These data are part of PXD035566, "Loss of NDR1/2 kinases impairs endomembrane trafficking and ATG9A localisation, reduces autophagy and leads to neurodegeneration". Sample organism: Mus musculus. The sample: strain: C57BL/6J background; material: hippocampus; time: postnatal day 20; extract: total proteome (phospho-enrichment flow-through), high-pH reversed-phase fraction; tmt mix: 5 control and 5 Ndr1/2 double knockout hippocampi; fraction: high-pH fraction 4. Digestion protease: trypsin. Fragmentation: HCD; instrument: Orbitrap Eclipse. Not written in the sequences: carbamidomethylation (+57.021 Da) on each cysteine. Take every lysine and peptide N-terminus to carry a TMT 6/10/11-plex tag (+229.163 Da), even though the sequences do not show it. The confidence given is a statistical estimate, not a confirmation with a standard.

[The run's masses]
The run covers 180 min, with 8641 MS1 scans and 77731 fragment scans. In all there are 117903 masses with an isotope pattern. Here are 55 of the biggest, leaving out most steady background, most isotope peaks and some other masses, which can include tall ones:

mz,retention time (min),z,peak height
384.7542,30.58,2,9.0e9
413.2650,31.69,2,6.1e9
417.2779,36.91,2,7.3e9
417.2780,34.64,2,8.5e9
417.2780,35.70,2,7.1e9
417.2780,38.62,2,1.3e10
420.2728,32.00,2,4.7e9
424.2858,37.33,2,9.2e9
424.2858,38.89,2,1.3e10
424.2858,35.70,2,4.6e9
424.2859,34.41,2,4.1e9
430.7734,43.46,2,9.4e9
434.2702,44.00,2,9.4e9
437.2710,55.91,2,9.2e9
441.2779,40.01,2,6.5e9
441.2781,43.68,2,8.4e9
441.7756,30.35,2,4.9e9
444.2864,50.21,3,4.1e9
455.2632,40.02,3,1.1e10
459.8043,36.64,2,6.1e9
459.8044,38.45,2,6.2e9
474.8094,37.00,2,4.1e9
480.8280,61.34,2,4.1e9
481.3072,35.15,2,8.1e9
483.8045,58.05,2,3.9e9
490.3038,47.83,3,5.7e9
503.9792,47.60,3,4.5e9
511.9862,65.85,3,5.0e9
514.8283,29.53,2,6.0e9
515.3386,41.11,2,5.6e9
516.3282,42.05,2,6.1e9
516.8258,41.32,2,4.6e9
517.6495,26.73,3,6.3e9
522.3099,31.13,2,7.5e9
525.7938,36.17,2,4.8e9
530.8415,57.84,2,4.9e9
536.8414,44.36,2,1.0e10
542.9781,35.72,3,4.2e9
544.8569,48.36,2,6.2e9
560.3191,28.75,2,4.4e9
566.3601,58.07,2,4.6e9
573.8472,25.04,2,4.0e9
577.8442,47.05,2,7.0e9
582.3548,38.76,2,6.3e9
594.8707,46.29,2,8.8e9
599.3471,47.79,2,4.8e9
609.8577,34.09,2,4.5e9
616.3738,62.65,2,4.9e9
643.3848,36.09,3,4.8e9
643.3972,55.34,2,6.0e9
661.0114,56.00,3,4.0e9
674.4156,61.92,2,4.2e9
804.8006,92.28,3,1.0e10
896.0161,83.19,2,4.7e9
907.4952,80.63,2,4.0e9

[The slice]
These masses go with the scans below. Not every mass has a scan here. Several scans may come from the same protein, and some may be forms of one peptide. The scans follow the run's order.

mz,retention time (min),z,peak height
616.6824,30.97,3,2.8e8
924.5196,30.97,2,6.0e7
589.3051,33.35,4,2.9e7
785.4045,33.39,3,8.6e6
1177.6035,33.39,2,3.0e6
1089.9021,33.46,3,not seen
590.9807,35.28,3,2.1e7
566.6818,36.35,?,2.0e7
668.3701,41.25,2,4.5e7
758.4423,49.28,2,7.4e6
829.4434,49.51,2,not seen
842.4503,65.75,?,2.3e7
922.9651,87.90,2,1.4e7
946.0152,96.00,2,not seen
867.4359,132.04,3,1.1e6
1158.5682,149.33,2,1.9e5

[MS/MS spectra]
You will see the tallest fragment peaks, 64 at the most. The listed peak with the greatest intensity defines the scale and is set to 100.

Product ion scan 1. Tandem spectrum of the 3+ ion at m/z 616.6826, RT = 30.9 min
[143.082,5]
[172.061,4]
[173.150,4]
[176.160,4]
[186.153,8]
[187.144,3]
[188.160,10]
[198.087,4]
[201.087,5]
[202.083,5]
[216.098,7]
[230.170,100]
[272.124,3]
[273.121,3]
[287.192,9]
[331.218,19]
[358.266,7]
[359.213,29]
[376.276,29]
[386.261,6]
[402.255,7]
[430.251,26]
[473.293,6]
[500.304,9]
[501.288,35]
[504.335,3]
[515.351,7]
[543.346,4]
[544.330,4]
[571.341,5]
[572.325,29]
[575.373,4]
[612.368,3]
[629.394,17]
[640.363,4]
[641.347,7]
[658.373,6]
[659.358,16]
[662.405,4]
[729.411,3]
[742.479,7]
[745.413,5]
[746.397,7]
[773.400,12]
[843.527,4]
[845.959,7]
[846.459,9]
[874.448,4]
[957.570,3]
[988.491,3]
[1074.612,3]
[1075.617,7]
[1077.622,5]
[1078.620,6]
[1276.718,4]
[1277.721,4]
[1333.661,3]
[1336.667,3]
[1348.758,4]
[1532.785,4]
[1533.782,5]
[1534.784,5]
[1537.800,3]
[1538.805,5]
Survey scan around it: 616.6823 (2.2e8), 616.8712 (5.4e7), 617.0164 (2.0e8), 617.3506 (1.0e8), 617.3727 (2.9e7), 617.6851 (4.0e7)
Marked peaks:
| m/z | ion |
|---|---|
| 376.28 | y(1) |
| 1276.72 | y(9) |
| 745.41 | y(12)++ |
| 359.21 | b(1) |
| 430.25 | b(2) |
| 501.29 | b(3) |
| 572.33 | b(4) |
| 659.36 | b(5) |
| 773.40 | b(6) |
| 874.45 | b(7) |
| 988.49 | b(8) |
| 358.27 | y(1)-H2O |
| 515.35 | y(2)-NH3 |
| 629.39 | y(3)-NH3 |
| 742.48 | y(4)-NH3 |
| 843.53 | y(5)-NH3 |
| 957.57 | y(6)-NH3 |
| 641.35 | b(5)-H2O |
| 331.22 | a(1) |
| 402.26 | a(2) |
| 473.29 | a(3) |
| 544.33 | a(4) |
| 846.46 | a(7) |
| 143.08 | internal AA |
| 198.09 | internal NT-H2O |
| 202.08 | internal SN |
| 216.10 | internal NT |
| 273.12 | internal ASN |
| 230.17 | cleaved tag |
| 1277.72 | y(9) isotope |
Interpretation: EAAASNTNTLNRK
Posterior probability: 0.99
From: Voltage-dependent calcium channel gamma-8 subunit (Cacng8, Q8VHW2)
Probable co-eluting peptide: GVNASAQK [z=2] - b(2) 386.26, b(3) 500.30, y(2) 504.34, b(4) 571.34, y(3) 575.37, b(5) 658.37, y(4) 662.41, b(6) 729.41

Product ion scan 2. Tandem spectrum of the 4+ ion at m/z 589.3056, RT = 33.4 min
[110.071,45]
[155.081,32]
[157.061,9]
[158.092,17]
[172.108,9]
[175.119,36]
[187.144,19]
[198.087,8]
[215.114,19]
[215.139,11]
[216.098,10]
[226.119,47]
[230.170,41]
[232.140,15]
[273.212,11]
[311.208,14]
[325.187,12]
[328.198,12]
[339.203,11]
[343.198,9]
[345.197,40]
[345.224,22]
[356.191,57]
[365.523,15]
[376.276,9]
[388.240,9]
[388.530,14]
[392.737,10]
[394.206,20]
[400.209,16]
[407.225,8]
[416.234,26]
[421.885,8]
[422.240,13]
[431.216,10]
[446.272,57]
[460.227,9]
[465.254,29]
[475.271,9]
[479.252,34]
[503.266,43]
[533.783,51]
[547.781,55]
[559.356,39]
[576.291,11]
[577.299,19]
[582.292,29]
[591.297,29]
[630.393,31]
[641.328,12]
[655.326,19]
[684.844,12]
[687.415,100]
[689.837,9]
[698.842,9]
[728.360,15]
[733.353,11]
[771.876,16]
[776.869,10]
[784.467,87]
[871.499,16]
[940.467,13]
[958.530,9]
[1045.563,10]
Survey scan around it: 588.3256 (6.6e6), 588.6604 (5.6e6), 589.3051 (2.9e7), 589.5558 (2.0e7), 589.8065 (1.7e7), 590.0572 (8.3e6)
Marked peaks:
| m/z | ion |
|---|---|
| 175.12 | y(1) |
| 232.14 | y(2) |
| 345.22 | y(3) |
| 446.27 | y(4) |
| 559.36 | y(5) |
| 630.39 | y(6) |
| 687.42 | y(7) |
| 784.47 | y(8) |
| 392.74 | y(8)++ |
| 871.50 | y(9) |
| 958.53 | y(10) |
| 1045.56 | y(11) |
| 345.20 | b(1) |
| 416.23 | b(2) |
| 503.27 | b(3) |
| 407.23 | b(6)++ |
| 479.25 | b(8)++ |
| 547.78 | b(9)++ |
| 365.52 | b(9)+++ |
| 591.30 | b(10)++ |
| 655.33 | b(11)++ |
| 698.84 | b(12)++ |
| 158.09 | y(1)-NH3 |
| 215.11 | y(2)-NH3 |
| 328.20 | y(3)-NH3 |
| 940.47 | b(8)-NH3 |
| 582.29 | b(10)-H2O++ |
| 689.84 | b(12)-H2O++ |
| 733.35 | b(13)-H2O++ |
| 776.87 | b(14)-H2O++ |
| 388.24 | a(2) |
| 475.27 | a(3) |
| 155.08 | internal PG |
| 187.14 | internal LT-CO |
| 198.09 | internal SQ-H2O |
| 215.14 | internal LT |
| 216.10 | internal SQ |
| 226.12 | internal PGA |
| 339.20 | internal PGAL |
| 343.20 | internal GALT |
| 110.07 | Imm-H |
| 230.17 | cleaved tag |
Interpretation: DASPGRGSHSQSSSPGALTLGR
Posterior probability: 0.99
From: Synapsin-1 (Syn1, O88935)

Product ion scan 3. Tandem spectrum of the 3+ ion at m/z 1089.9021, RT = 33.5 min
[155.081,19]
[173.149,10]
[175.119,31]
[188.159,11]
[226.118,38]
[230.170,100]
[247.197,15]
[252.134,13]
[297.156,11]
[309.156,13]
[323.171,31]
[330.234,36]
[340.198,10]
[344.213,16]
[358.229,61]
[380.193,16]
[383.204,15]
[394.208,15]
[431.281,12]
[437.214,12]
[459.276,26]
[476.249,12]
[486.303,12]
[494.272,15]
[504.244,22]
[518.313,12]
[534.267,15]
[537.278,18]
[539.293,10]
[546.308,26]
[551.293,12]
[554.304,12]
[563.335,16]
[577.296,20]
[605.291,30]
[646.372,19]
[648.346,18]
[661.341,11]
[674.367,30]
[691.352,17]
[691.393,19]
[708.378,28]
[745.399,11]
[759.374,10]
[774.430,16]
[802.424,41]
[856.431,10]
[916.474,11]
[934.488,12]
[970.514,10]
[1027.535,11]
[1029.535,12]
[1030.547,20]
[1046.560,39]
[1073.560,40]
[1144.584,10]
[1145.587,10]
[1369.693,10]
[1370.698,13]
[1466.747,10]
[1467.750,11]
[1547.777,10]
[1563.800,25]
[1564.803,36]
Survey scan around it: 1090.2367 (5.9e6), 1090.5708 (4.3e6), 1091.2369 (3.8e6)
Marked peaks:
| m/z | ion |
|---|---|
| 175.12 | y(1) |
| 554.30 | y(5) |
| 708.38 | y(7) |
| 1030.55 | y(10) |
| 1144.58 | y(12) |
| 1369.69 | y(14) |
| 1466.75 | y(15) |
| 1563.80 | y(16) |
| 358.23 | b(1) |
| 459.28 | b(2) |
| 546.31 | b(3) |
| 674.37 | b(4) |
| 802.42 | b(5) |
| 970.51 | b(7) |
| 1027.54 | b(8) |
| 383.20 | y(3)-NH3 |
| 537.28 | y(5)-NH3 |
| 691.35 | y(7)-NH3 |
| 330.23 | a(1) |
| 431.28 | a(2) |
| 518.31 | a(3) |
| 646.37 | a(4) |
| 774.43 | a(5) |
| 226.12 | internal PAG |
| 252.13 | internal GPP |
| 297.16 | internal QPA |
| 309.16 | internal GGPP |
| 323.17 | internal PPQ |
| 380.19 | internal PPQG |
| 394.21 | internal PPAQ |
| 437.21 | internal PPQGG |
| 534.27 | internal PPPQGG |
| 230.17 | cleaved tag |
| 1145.59 | y(12) isotope |
| 1370.70 | y(14) isotope |
| 1467.75 | y(15) isotope |
| 1564.80 | y(16) isotope |
Interpretation: QTSQQPAGPPAQQRPPPQGGPPQPGPGPQR
Posterior probability: 0.99
From: Synapsin-1 (Syn1, O88935)

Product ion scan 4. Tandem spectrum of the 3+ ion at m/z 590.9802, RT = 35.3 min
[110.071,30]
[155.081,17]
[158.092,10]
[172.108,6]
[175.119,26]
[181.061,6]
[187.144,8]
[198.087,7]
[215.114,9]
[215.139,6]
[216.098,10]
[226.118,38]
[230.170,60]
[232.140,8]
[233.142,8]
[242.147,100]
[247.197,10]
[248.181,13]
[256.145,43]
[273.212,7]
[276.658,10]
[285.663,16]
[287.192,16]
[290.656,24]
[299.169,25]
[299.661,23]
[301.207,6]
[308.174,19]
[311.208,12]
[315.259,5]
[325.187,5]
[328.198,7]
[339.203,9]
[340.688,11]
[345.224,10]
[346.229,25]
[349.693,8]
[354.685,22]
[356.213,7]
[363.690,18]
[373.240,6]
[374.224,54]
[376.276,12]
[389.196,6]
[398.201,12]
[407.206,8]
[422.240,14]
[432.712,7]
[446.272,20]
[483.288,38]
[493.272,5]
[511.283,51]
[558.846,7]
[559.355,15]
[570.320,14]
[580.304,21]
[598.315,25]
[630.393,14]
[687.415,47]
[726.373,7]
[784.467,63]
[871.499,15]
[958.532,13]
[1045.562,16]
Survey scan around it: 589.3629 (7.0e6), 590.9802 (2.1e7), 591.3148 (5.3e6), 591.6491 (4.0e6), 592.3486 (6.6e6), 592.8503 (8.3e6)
Relative to scan 2, this peptide measures about 583.27 Da lighter. Recurring here: scan 2's y(4), y(5), y(6), y(7), y(8), y(9), y(10) and y(11). Moved by the same mass, divided by the ion's charge: that scan's b(9)++ to 256.15 (b(3)++ here), b(10)++ to 299.66 (b(4)++ here), b(11)++ to 363.69 (b(5)++ here), b(12)++ to 407.21 (b(6)++ here).
Marked peaks:
| m/z | ion |
|---|---|
| 175.12 | y(1) |
| 232.14 | y(2) |
| 345.22 | y(3) |
| 446.27 | y(4) |
| 559.36 | y(5) |
| 630.39 | y(6) |
| 687.42 | y(7) |
| 784.47 | y(8) |
| 871.50 | y(9) |
| 958.53 | y(10) |
| 1045.56 | y(11) |
| 287.19 | b(1) |
| 374.22 | b(2) |
| 511.28 | b(3) |
| 256.15 | b(3)++ |
| 598.32 | b(4) |
| 299.66 | b(4)++ |
| 726.37 | b(5) |
| 363.69 | b(5)++ |
| 407.21 | b(6)++ |
| 158.09 | y(1)-NH3 |
| 215.11 | y(2)-NH3 |
| 328.20 | y(3)-NH3 |
| 356.21 | b(2)-H2O |
| 493.27 | b(3)-H2O |
| 580.30 | b(4)-H2O |
| 290.66 | b(4)-H2O++ |
| 354.69 | b(5)-H2O++ |
| 398.20 | b(6)-H2O++ |
| 346.23 | a(2) |
| 483.29 | a(3) |
| 570.32 | a(4) |
| 155.08 | internal PG |
| 187.14 | internal LT-CO |
| 198.09 | internal SQ-H2O |
| 215.14 | internal LT |
| 216.10 | internal SQ |
| 226.12 | internal PGA |
| 339.20 | internal PGAL |
| 110.07 | Imm-H |
| 230.17 | cleaved tag |
Interpretation: GSHSQSSSPGALTLGR
Posterior probability: 0.99
From: Synapsin-1 (Syn1, O88935)

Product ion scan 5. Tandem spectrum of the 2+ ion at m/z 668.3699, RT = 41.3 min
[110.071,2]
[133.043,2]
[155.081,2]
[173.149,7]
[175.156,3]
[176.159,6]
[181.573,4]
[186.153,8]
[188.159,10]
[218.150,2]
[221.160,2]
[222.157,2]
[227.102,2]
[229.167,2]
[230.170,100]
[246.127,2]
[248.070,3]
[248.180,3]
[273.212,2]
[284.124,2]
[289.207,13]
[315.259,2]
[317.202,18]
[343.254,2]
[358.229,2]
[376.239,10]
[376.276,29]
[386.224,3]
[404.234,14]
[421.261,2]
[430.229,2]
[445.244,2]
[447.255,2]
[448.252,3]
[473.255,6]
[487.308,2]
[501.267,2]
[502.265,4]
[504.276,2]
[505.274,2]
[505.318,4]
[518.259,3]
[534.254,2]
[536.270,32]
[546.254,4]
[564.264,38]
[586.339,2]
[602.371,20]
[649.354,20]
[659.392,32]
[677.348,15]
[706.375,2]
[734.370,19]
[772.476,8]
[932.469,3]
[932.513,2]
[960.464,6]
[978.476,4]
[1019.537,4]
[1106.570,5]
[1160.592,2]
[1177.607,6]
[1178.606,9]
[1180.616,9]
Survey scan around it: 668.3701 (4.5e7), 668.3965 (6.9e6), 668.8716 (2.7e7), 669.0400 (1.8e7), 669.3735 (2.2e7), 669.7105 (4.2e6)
Marked peaks:
| m/z | ion |
|---|---|
| 376.28 | y(1) |
| 505.32 | y(2) |
| 602.37 | y(3) |
| 659.39 | y(4) |
| 772.48 | y(5) |
| 932.51 | y(6) |
| 1019.54 | y(7) |
| 317.20 | b(1) |
| 404.23 | b(2) |
| 564.26 | b(3) |
| 677.35 | b(4) |
| 734.37 | b(5) |
| 960.46 | b(7) |
| 487.31 | y(2)-H2O |
| 501.27 | y(7)-H2O++ |
| 386.22 | b(2)-H2O |
| 546.25 | b(3)-H2O |
| 289.21 | a(1) |
| 376.24 | a(2) |
| 536.27 | a(3) |
| 649.35 | a(4) |
| 706.38 | a(5) |
| 932.47 | a(7) |
| 155.08 | internal GP |
| 227.10 | internal PE |
| 248.07 | internal SC |
| 284.12 | internal GPE |
| 133.04 | Imm-C(cam) |
| 230.17 | cleaved tag |
Interpretation: SSCLGPEK
Posterior probability: 0.99
From: Carbonic anhydrase 4 (Ca4, Q64444)

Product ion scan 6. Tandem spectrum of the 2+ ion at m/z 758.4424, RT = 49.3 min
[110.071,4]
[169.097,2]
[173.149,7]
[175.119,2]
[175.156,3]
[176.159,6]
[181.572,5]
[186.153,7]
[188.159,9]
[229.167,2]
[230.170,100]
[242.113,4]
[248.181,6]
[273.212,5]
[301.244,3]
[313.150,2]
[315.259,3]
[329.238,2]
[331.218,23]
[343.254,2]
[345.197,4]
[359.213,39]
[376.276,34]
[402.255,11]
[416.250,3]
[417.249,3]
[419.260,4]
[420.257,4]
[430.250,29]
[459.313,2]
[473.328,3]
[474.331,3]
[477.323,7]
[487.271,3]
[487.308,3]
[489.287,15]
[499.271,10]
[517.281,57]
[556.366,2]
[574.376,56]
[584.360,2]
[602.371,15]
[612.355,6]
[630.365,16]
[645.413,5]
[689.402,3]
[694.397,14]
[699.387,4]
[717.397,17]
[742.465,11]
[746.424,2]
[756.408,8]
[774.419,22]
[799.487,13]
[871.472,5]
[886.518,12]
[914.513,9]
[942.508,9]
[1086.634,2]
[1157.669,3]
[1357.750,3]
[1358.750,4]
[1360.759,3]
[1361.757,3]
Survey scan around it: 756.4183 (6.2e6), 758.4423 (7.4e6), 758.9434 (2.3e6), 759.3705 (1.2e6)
Marked peaks:
| m/z | ion |
|---|---|
| 376.28 | y(1) |
| 477.32 | y(2) |
| 574.38 | y(3) |
| 645.41 | y(4) |
| 742.47 | y(5) |
| 799.49 | y(6) |
| 886.52 | y(7) |
| 1086.63 | y(9) |
| 1157.67 | y(10) |
| 359.21 | b(1) |
| 430.25 | b(2) |
| 517.28 | b(3) |
| 630.37 | b(4) |
| 717.40 | b(5) |
| 774.42 | b(6) |
| 871.47 | b(7) |
| 942.51 | b(8) |
| 459.31 | y(2)-H2O |
| 556.37 | y(3)-H2O |
| 499.27 | b(3)-H2O |
| 612.36 | b(4)-H2O |
| 699.39 | b(5)-H2O |
| 756.41 | b(6)-H2O |
| 331.22 | a(1) |
| 402.26 | a(2) |
| 489.29 | a(3) |
| 602.37 | a(4) |
| 689.40 | a(5) |
| 746.42 | a(6) |
| 914.51 | a(8) |
| 169.10 | internal PA |
| 242.11 | internal SGP |
| 313.15 | internal SGPA |
| 230.17 | cleaved tag |
Interpretation: Q[Deamidated]ASISGPAPTK
Posterior probability: 0.99
From: Synapsin-1 (Syn1, O88935)

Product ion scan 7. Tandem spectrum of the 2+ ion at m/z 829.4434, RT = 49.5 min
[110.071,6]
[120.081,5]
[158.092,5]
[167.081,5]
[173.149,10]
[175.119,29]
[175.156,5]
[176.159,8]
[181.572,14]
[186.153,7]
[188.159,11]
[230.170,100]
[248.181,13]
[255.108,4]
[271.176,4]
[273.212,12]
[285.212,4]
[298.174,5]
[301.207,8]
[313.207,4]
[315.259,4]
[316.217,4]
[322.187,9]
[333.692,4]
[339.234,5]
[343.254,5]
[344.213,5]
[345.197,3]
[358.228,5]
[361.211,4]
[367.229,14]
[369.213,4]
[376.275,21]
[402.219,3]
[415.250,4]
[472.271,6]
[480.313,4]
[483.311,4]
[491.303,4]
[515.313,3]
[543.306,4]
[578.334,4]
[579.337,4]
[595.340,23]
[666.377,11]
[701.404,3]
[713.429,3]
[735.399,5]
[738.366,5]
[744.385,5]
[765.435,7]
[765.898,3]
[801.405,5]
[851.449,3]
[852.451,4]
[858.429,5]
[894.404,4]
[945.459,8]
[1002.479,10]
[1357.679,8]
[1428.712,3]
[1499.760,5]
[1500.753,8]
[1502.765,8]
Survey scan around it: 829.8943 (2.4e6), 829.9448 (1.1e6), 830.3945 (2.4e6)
Marked peaks:
| m/z | ion |
|---|---|
| 175.12 | y(1) |
| 713.43 | y(7) |
| 1357.68 | y(17) |
| 301.21 | b(1) |
| 358.23 | b(2) |
| 415.25 | b(3) |
| 472.27 | b(4) |
| 543.31 | b(5) |
| 744.39 | b(8) |
| 801.41 | b(9) |
| 858.43 | b(10) |
| 945.46 | b(11) |
| 1002.48 | b(12) |
| 158.09 | y(1)-NH3 |
| 271.18 | y(2)-NH3 |
| 273.21 | a(1) |
| 515.31 | a(5) |
| 369.21 | internal PSAI |
| 230.17 | cleaved tag |
Interpretation: AGGGAGGSGGSGPSAILR
Posterior probability: 0.99
From: Voltage-dependent calcium channel gamma-8 subunit (Cacng8, Q8VHW2)

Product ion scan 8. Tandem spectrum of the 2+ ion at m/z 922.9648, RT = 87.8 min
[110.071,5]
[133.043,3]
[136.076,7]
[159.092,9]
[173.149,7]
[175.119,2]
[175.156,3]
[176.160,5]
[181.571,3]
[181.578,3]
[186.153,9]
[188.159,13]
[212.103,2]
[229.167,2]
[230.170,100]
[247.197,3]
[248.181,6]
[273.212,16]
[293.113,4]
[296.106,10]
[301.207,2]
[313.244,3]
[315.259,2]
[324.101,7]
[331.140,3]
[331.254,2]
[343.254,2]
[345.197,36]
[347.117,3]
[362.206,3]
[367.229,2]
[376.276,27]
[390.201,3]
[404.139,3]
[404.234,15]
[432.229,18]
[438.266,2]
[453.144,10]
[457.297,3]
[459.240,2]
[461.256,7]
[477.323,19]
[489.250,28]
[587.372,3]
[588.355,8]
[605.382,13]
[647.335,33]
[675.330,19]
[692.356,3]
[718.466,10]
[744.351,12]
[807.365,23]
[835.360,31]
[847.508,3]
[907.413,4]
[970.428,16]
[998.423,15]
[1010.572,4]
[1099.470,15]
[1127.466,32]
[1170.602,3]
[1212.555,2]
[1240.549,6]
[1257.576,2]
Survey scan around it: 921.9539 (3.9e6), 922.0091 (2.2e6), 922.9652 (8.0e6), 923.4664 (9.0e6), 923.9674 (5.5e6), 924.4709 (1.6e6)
Marked peaks:
| m/z | ion |
|---|---|
| 376.28 | y(1) |
| 477.32 | y(2) |
| 605.38 | y(3) |
| 718.47 | y(4) |
| 847.51 | y(5) |
| 1010.57 | y(6) |
| 1170.60 | y(7) |
| 345.20 | b(1) |
| 432.23 | b(2) |
| 489.25 | b(3) |
| 675.33 | b(4) |
| 835.36 | b(5) |
| 998.42 | b(6) |
| 1127.47 | b(7) |
| 1240.55 | b(8) |
| 587.37 | y(3)-H2O |
| 588.36 | y(3)-NH3 |
| 404.23 | a(2) |
| 461.26 | a(3) |
| 647.34 | a(4) |
| 807.37 | a(5) |
| 970.43 | a(6) |
| 1099.47 | a(7) |
| 1212.56 | a(8) |
| 293.11 | internal YE |
| 296.11 | internal CY-CO |
| 324.10 | internal CY |
| 331.14 | internal SGW |
| 347.12 | internal WC |
| 404.14 | internal GWC |
| 453.14 | internal CYE |
| 133.04 | Imm-C(cam) |
| 136.08 | Imm-Y |
| 159.09 | Imm-W |
| 230.17 | cleaved tag |
Interpretation: DSGWCYEIQTK
Posterior probability: 0.99
From: Carbonic anhydrase 4 (Ca4, Q64444)

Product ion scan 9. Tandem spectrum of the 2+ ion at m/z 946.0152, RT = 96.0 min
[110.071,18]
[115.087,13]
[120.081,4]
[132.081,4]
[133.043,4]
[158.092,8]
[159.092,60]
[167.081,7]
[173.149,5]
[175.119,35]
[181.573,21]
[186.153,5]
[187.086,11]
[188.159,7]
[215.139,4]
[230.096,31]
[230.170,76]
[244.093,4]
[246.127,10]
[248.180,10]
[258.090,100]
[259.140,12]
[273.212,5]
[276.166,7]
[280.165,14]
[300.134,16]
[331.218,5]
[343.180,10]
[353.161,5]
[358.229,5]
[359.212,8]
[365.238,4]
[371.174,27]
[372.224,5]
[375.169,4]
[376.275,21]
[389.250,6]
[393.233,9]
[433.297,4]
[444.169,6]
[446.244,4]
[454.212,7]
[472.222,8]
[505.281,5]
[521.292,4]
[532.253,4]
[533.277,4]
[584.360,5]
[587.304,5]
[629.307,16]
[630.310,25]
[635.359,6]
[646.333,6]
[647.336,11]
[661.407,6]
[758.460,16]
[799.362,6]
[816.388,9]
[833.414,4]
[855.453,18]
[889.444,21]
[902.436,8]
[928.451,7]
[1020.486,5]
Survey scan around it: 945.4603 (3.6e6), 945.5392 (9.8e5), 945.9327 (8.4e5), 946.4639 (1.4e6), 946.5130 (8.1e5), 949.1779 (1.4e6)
Marked peaks:
| m/z | ion |
|---|---|
| 376.28 | y(1) |
| 661.41 | y(4) |
| 758.46 | y(5) |
| 359.21 | b(1) |
| 446.24 | b(2) |
| 533.28 | b(3) |
| 889.44 | b(6) |
| 1020.49 | b(7) |
| 331.22 | a(1) |
| 505.28 | a(3) |
| 230.17 | cleaved tag |
Interpretation: ESSLQDMLPPSTK
Posterior probability: 0.90
From: Carbonic anhydrase 4 (Ca4, Q64444)

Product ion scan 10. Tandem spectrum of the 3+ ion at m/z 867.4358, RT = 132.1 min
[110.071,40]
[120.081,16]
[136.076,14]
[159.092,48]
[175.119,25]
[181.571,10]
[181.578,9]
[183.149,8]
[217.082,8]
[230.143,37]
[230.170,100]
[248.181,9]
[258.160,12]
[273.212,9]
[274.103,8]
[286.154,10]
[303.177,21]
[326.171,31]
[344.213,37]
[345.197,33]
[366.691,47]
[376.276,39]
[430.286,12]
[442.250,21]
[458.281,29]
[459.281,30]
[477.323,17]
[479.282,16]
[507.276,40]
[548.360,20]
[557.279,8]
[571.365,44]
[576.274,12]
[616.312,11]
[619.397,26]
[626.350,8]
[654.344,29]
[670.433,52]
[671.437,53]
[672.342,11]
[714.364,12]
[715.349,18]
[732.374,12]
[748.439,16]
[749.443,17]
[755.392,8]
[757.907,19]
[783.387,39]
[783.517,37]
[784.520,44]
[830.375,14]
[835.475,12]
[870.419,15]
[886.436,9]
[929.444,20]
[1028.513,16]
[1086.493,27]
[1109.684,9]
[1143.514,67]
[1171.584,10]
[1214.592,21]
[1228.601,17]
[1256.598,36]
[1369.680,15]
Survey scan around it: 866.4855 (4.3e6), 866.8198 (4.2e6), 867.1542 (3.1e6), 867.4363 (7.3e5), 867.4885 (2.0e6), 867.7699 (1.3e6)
Marked peaks:
| m/z | ion |
|---|---|
| 175.12 | y(1) |
| 303.18 | y(2) |
| 459.28 | y(3) |
| 230.14 | y(3)++ |
| 732.37 | y(6) |
| 366.69 | y(6)++ |
| 616.31 | y(10)++ |
| 757.91 | y(13)++ |
| 344.21 | b(1) |
| 507.28 | b(2) |
| 654.34 | b(3) |
| 783.39 | b(4) |
| 870.42 | b(5) |
| 1086.49 | b(7) |
| 1143.51 | b(8) |
| 1256.60 | b(9) |
| 1369.68 | b(10) |
| 286.15 | y(2)-NH3 |
| 442.25 | y(3)-NH3 |
| 557.28 | y(4)-NH3 |
| 714.36 | y(6)-H2O |
| 715.35 | y(6)-NH3 |
| 830.38 | y(7)-NH3 |
| 929.44 | y(8)-NH3 |
| 1028.51 | y(9)-NH3 |
| 1214.59 | y(10)-NH3 |
| 479.28 | a(2) |
| 626.35 | a(3) |
| 755.39 | a(4) |
| 1228.60 | a(9) |
| 217.08 | internal ES |
| 274.10 | internal TDG |
| 120.08 | Imm-F |
| 136.08 | Imm-Y |
| 159.09 | Imm-W |
| 230.17 | cleaved tag |
Interpretation: NYFESTDGLIWVVDSADRQR
Posterior probability: 0.99
From: ADP-ribosylation factor-like protein 2 (Arl2, Q9D0J4)
Probable co-eluting peptide: DILVLPLDLTDTSSHEAATK [z=3] - y(1) 376.28, b(2) 458.28, y(2) 477.32, y(3) 548.36, b(3) 571.37, y(4) 619.40, b(4) 670.43, y(5) 748.44, b(5) 783.52

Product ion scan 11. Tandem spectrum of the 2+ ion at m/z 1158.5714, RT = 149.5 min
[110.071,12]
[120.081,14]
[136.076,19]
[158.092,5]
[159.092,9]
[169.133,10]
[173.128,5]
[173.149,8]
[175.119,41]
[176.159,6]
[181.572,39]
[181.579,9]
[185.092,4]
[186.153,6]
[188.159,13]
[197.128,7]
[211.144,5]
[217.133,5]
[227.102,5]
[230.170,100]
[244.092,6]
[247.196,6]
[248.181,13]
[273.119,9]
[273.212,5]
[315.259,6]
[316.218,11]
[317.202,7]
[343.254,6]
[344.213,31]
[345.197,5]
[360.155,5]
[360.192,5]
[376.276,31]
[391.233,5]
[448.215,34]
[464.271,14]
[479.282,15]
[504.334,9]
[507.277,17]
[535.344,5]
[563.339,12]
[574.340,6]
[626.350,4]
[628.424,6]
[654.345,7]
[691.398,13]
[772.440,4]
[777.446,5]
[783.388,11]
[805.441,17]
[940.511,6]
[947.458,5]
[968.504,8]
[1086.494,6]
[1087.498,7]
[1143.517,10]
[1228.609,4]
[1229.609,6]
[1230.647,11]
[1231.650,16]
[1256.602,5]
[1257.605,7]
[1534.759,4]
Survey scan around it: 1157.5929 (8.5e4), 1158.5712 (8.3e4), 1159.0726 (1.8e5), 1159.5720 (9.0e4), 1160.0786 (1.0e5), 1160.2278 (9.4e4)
Relative to scan 10, the neutral mass is about 284.16 Da lighter. Recurring here: scan 10's b(1), b(2), b(3), b(4), b(7), b(8), b(9) and y(1). Shifted by that mass: that scan's y(6) to 448.22 (y(4) here).
Marked peaks:
| m/z | ion |
|---|---|
| 175.12 | y(1) |
| 448.22 | y(4) |
| 947.46 | y(8) |
| 1230.65 | y(11) |
| 344.21 | b(1) |
| 507.28 | b(2) |
| 654.35 | b(3) |
| 783.39 | b(4) |
| 1086.49 | b(7) |
| 1143.52 | b(8) |
| 1256.60 | b(9) |
| 158.09 | y(1)-NH3 |
| 273.12 | y(2)-NH3 |
| 316.22 | a(1) |
| 479.28 | a(2) |
| 626.35 | a(3) |
| 1228.61 | a(9) |
| 120.08 | Imm-F |
| 136.08 | Imm-Y |
| 159.09 | Imm-W |
| 230.17 | cleaved tag |
| 1087.50 | b(7) isotope |
| 1229.61 | a(9) isotope |
| 1231.65 | y(11) isotope |
| 1257.61 | b(9) isotope |
Interpretation: NYFESTDGLIWVVDSADR
Posterior probability: 0.99
From: ADP-ribosylation factor-like protein 2 (Arl2, Q9D0J4)

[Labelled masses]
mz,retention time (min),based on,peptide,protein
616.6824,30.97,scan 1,EAAASNTNTLNRK,Cacng8
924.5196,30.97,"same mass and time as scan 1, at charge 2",EAAASNTNTLNRK,Cacng8
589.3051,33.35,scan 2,DASPGRGSHSQSSSPGALTLGR,Syn1
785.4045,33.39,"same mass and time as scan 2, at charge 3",DASPGRGSHSQSSSPGALTLGR,Syn1
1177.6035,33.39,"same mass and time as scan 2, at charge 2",DASPGRGSHSQSSSPGALTLGR,Syn1
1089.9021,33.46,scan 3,QTSQQPAGPPAQQRPPPQGGPPQPGPGPQR,Syn1
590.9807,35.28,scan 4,GSHSQSSSPGALTLGR,Syn1
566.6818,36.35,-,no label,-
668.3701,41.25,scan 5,SSCLGPEK,Ca4
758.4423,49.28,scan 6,Q[Deamidated]ASISGPAPTK,Syn1
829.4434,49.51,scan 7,AGGGAGGSGGSGPSAILR,Cacng8
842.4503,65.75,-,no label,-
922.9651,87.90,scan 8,DSGWCYEIQTK,Ca4
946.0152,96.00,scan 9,ESSLQDMLPPSTK,Ca4
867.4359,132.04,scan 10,NYFESTDGLIWVVDSADRQR,Arl2
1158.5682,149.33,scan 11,NYFESTDGLIWVVDSADR,Arl2

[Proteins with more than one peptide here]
- Scans 1 and 7: 2 peptides of Voltage-dependent calcium channel gamma-8 subunit (Cacng8, Q8VHW2). These scans cover residues 244-261 and 407-419 of its 423 residues.
- Scans 2, 3, 4 and 6: 4 peptides of Synapsin-1 (Syn1, O88935). These scans cover residues 425-476 and 566-576 of its 706 residues.
- Scans 5, 8 and 9: 3 peptides of Carbonic anhydrase 4 (Ca4, Q64444). These scans cover residues 19-29, 33-40 and 194-206 of its 305 residues.
- Scans 10 and 11: 2 peptides of ADP-ribosylation factor-like protein 2 (Arl2, Q9D0J4). These scans cover residues 79-98 of its 184 residues.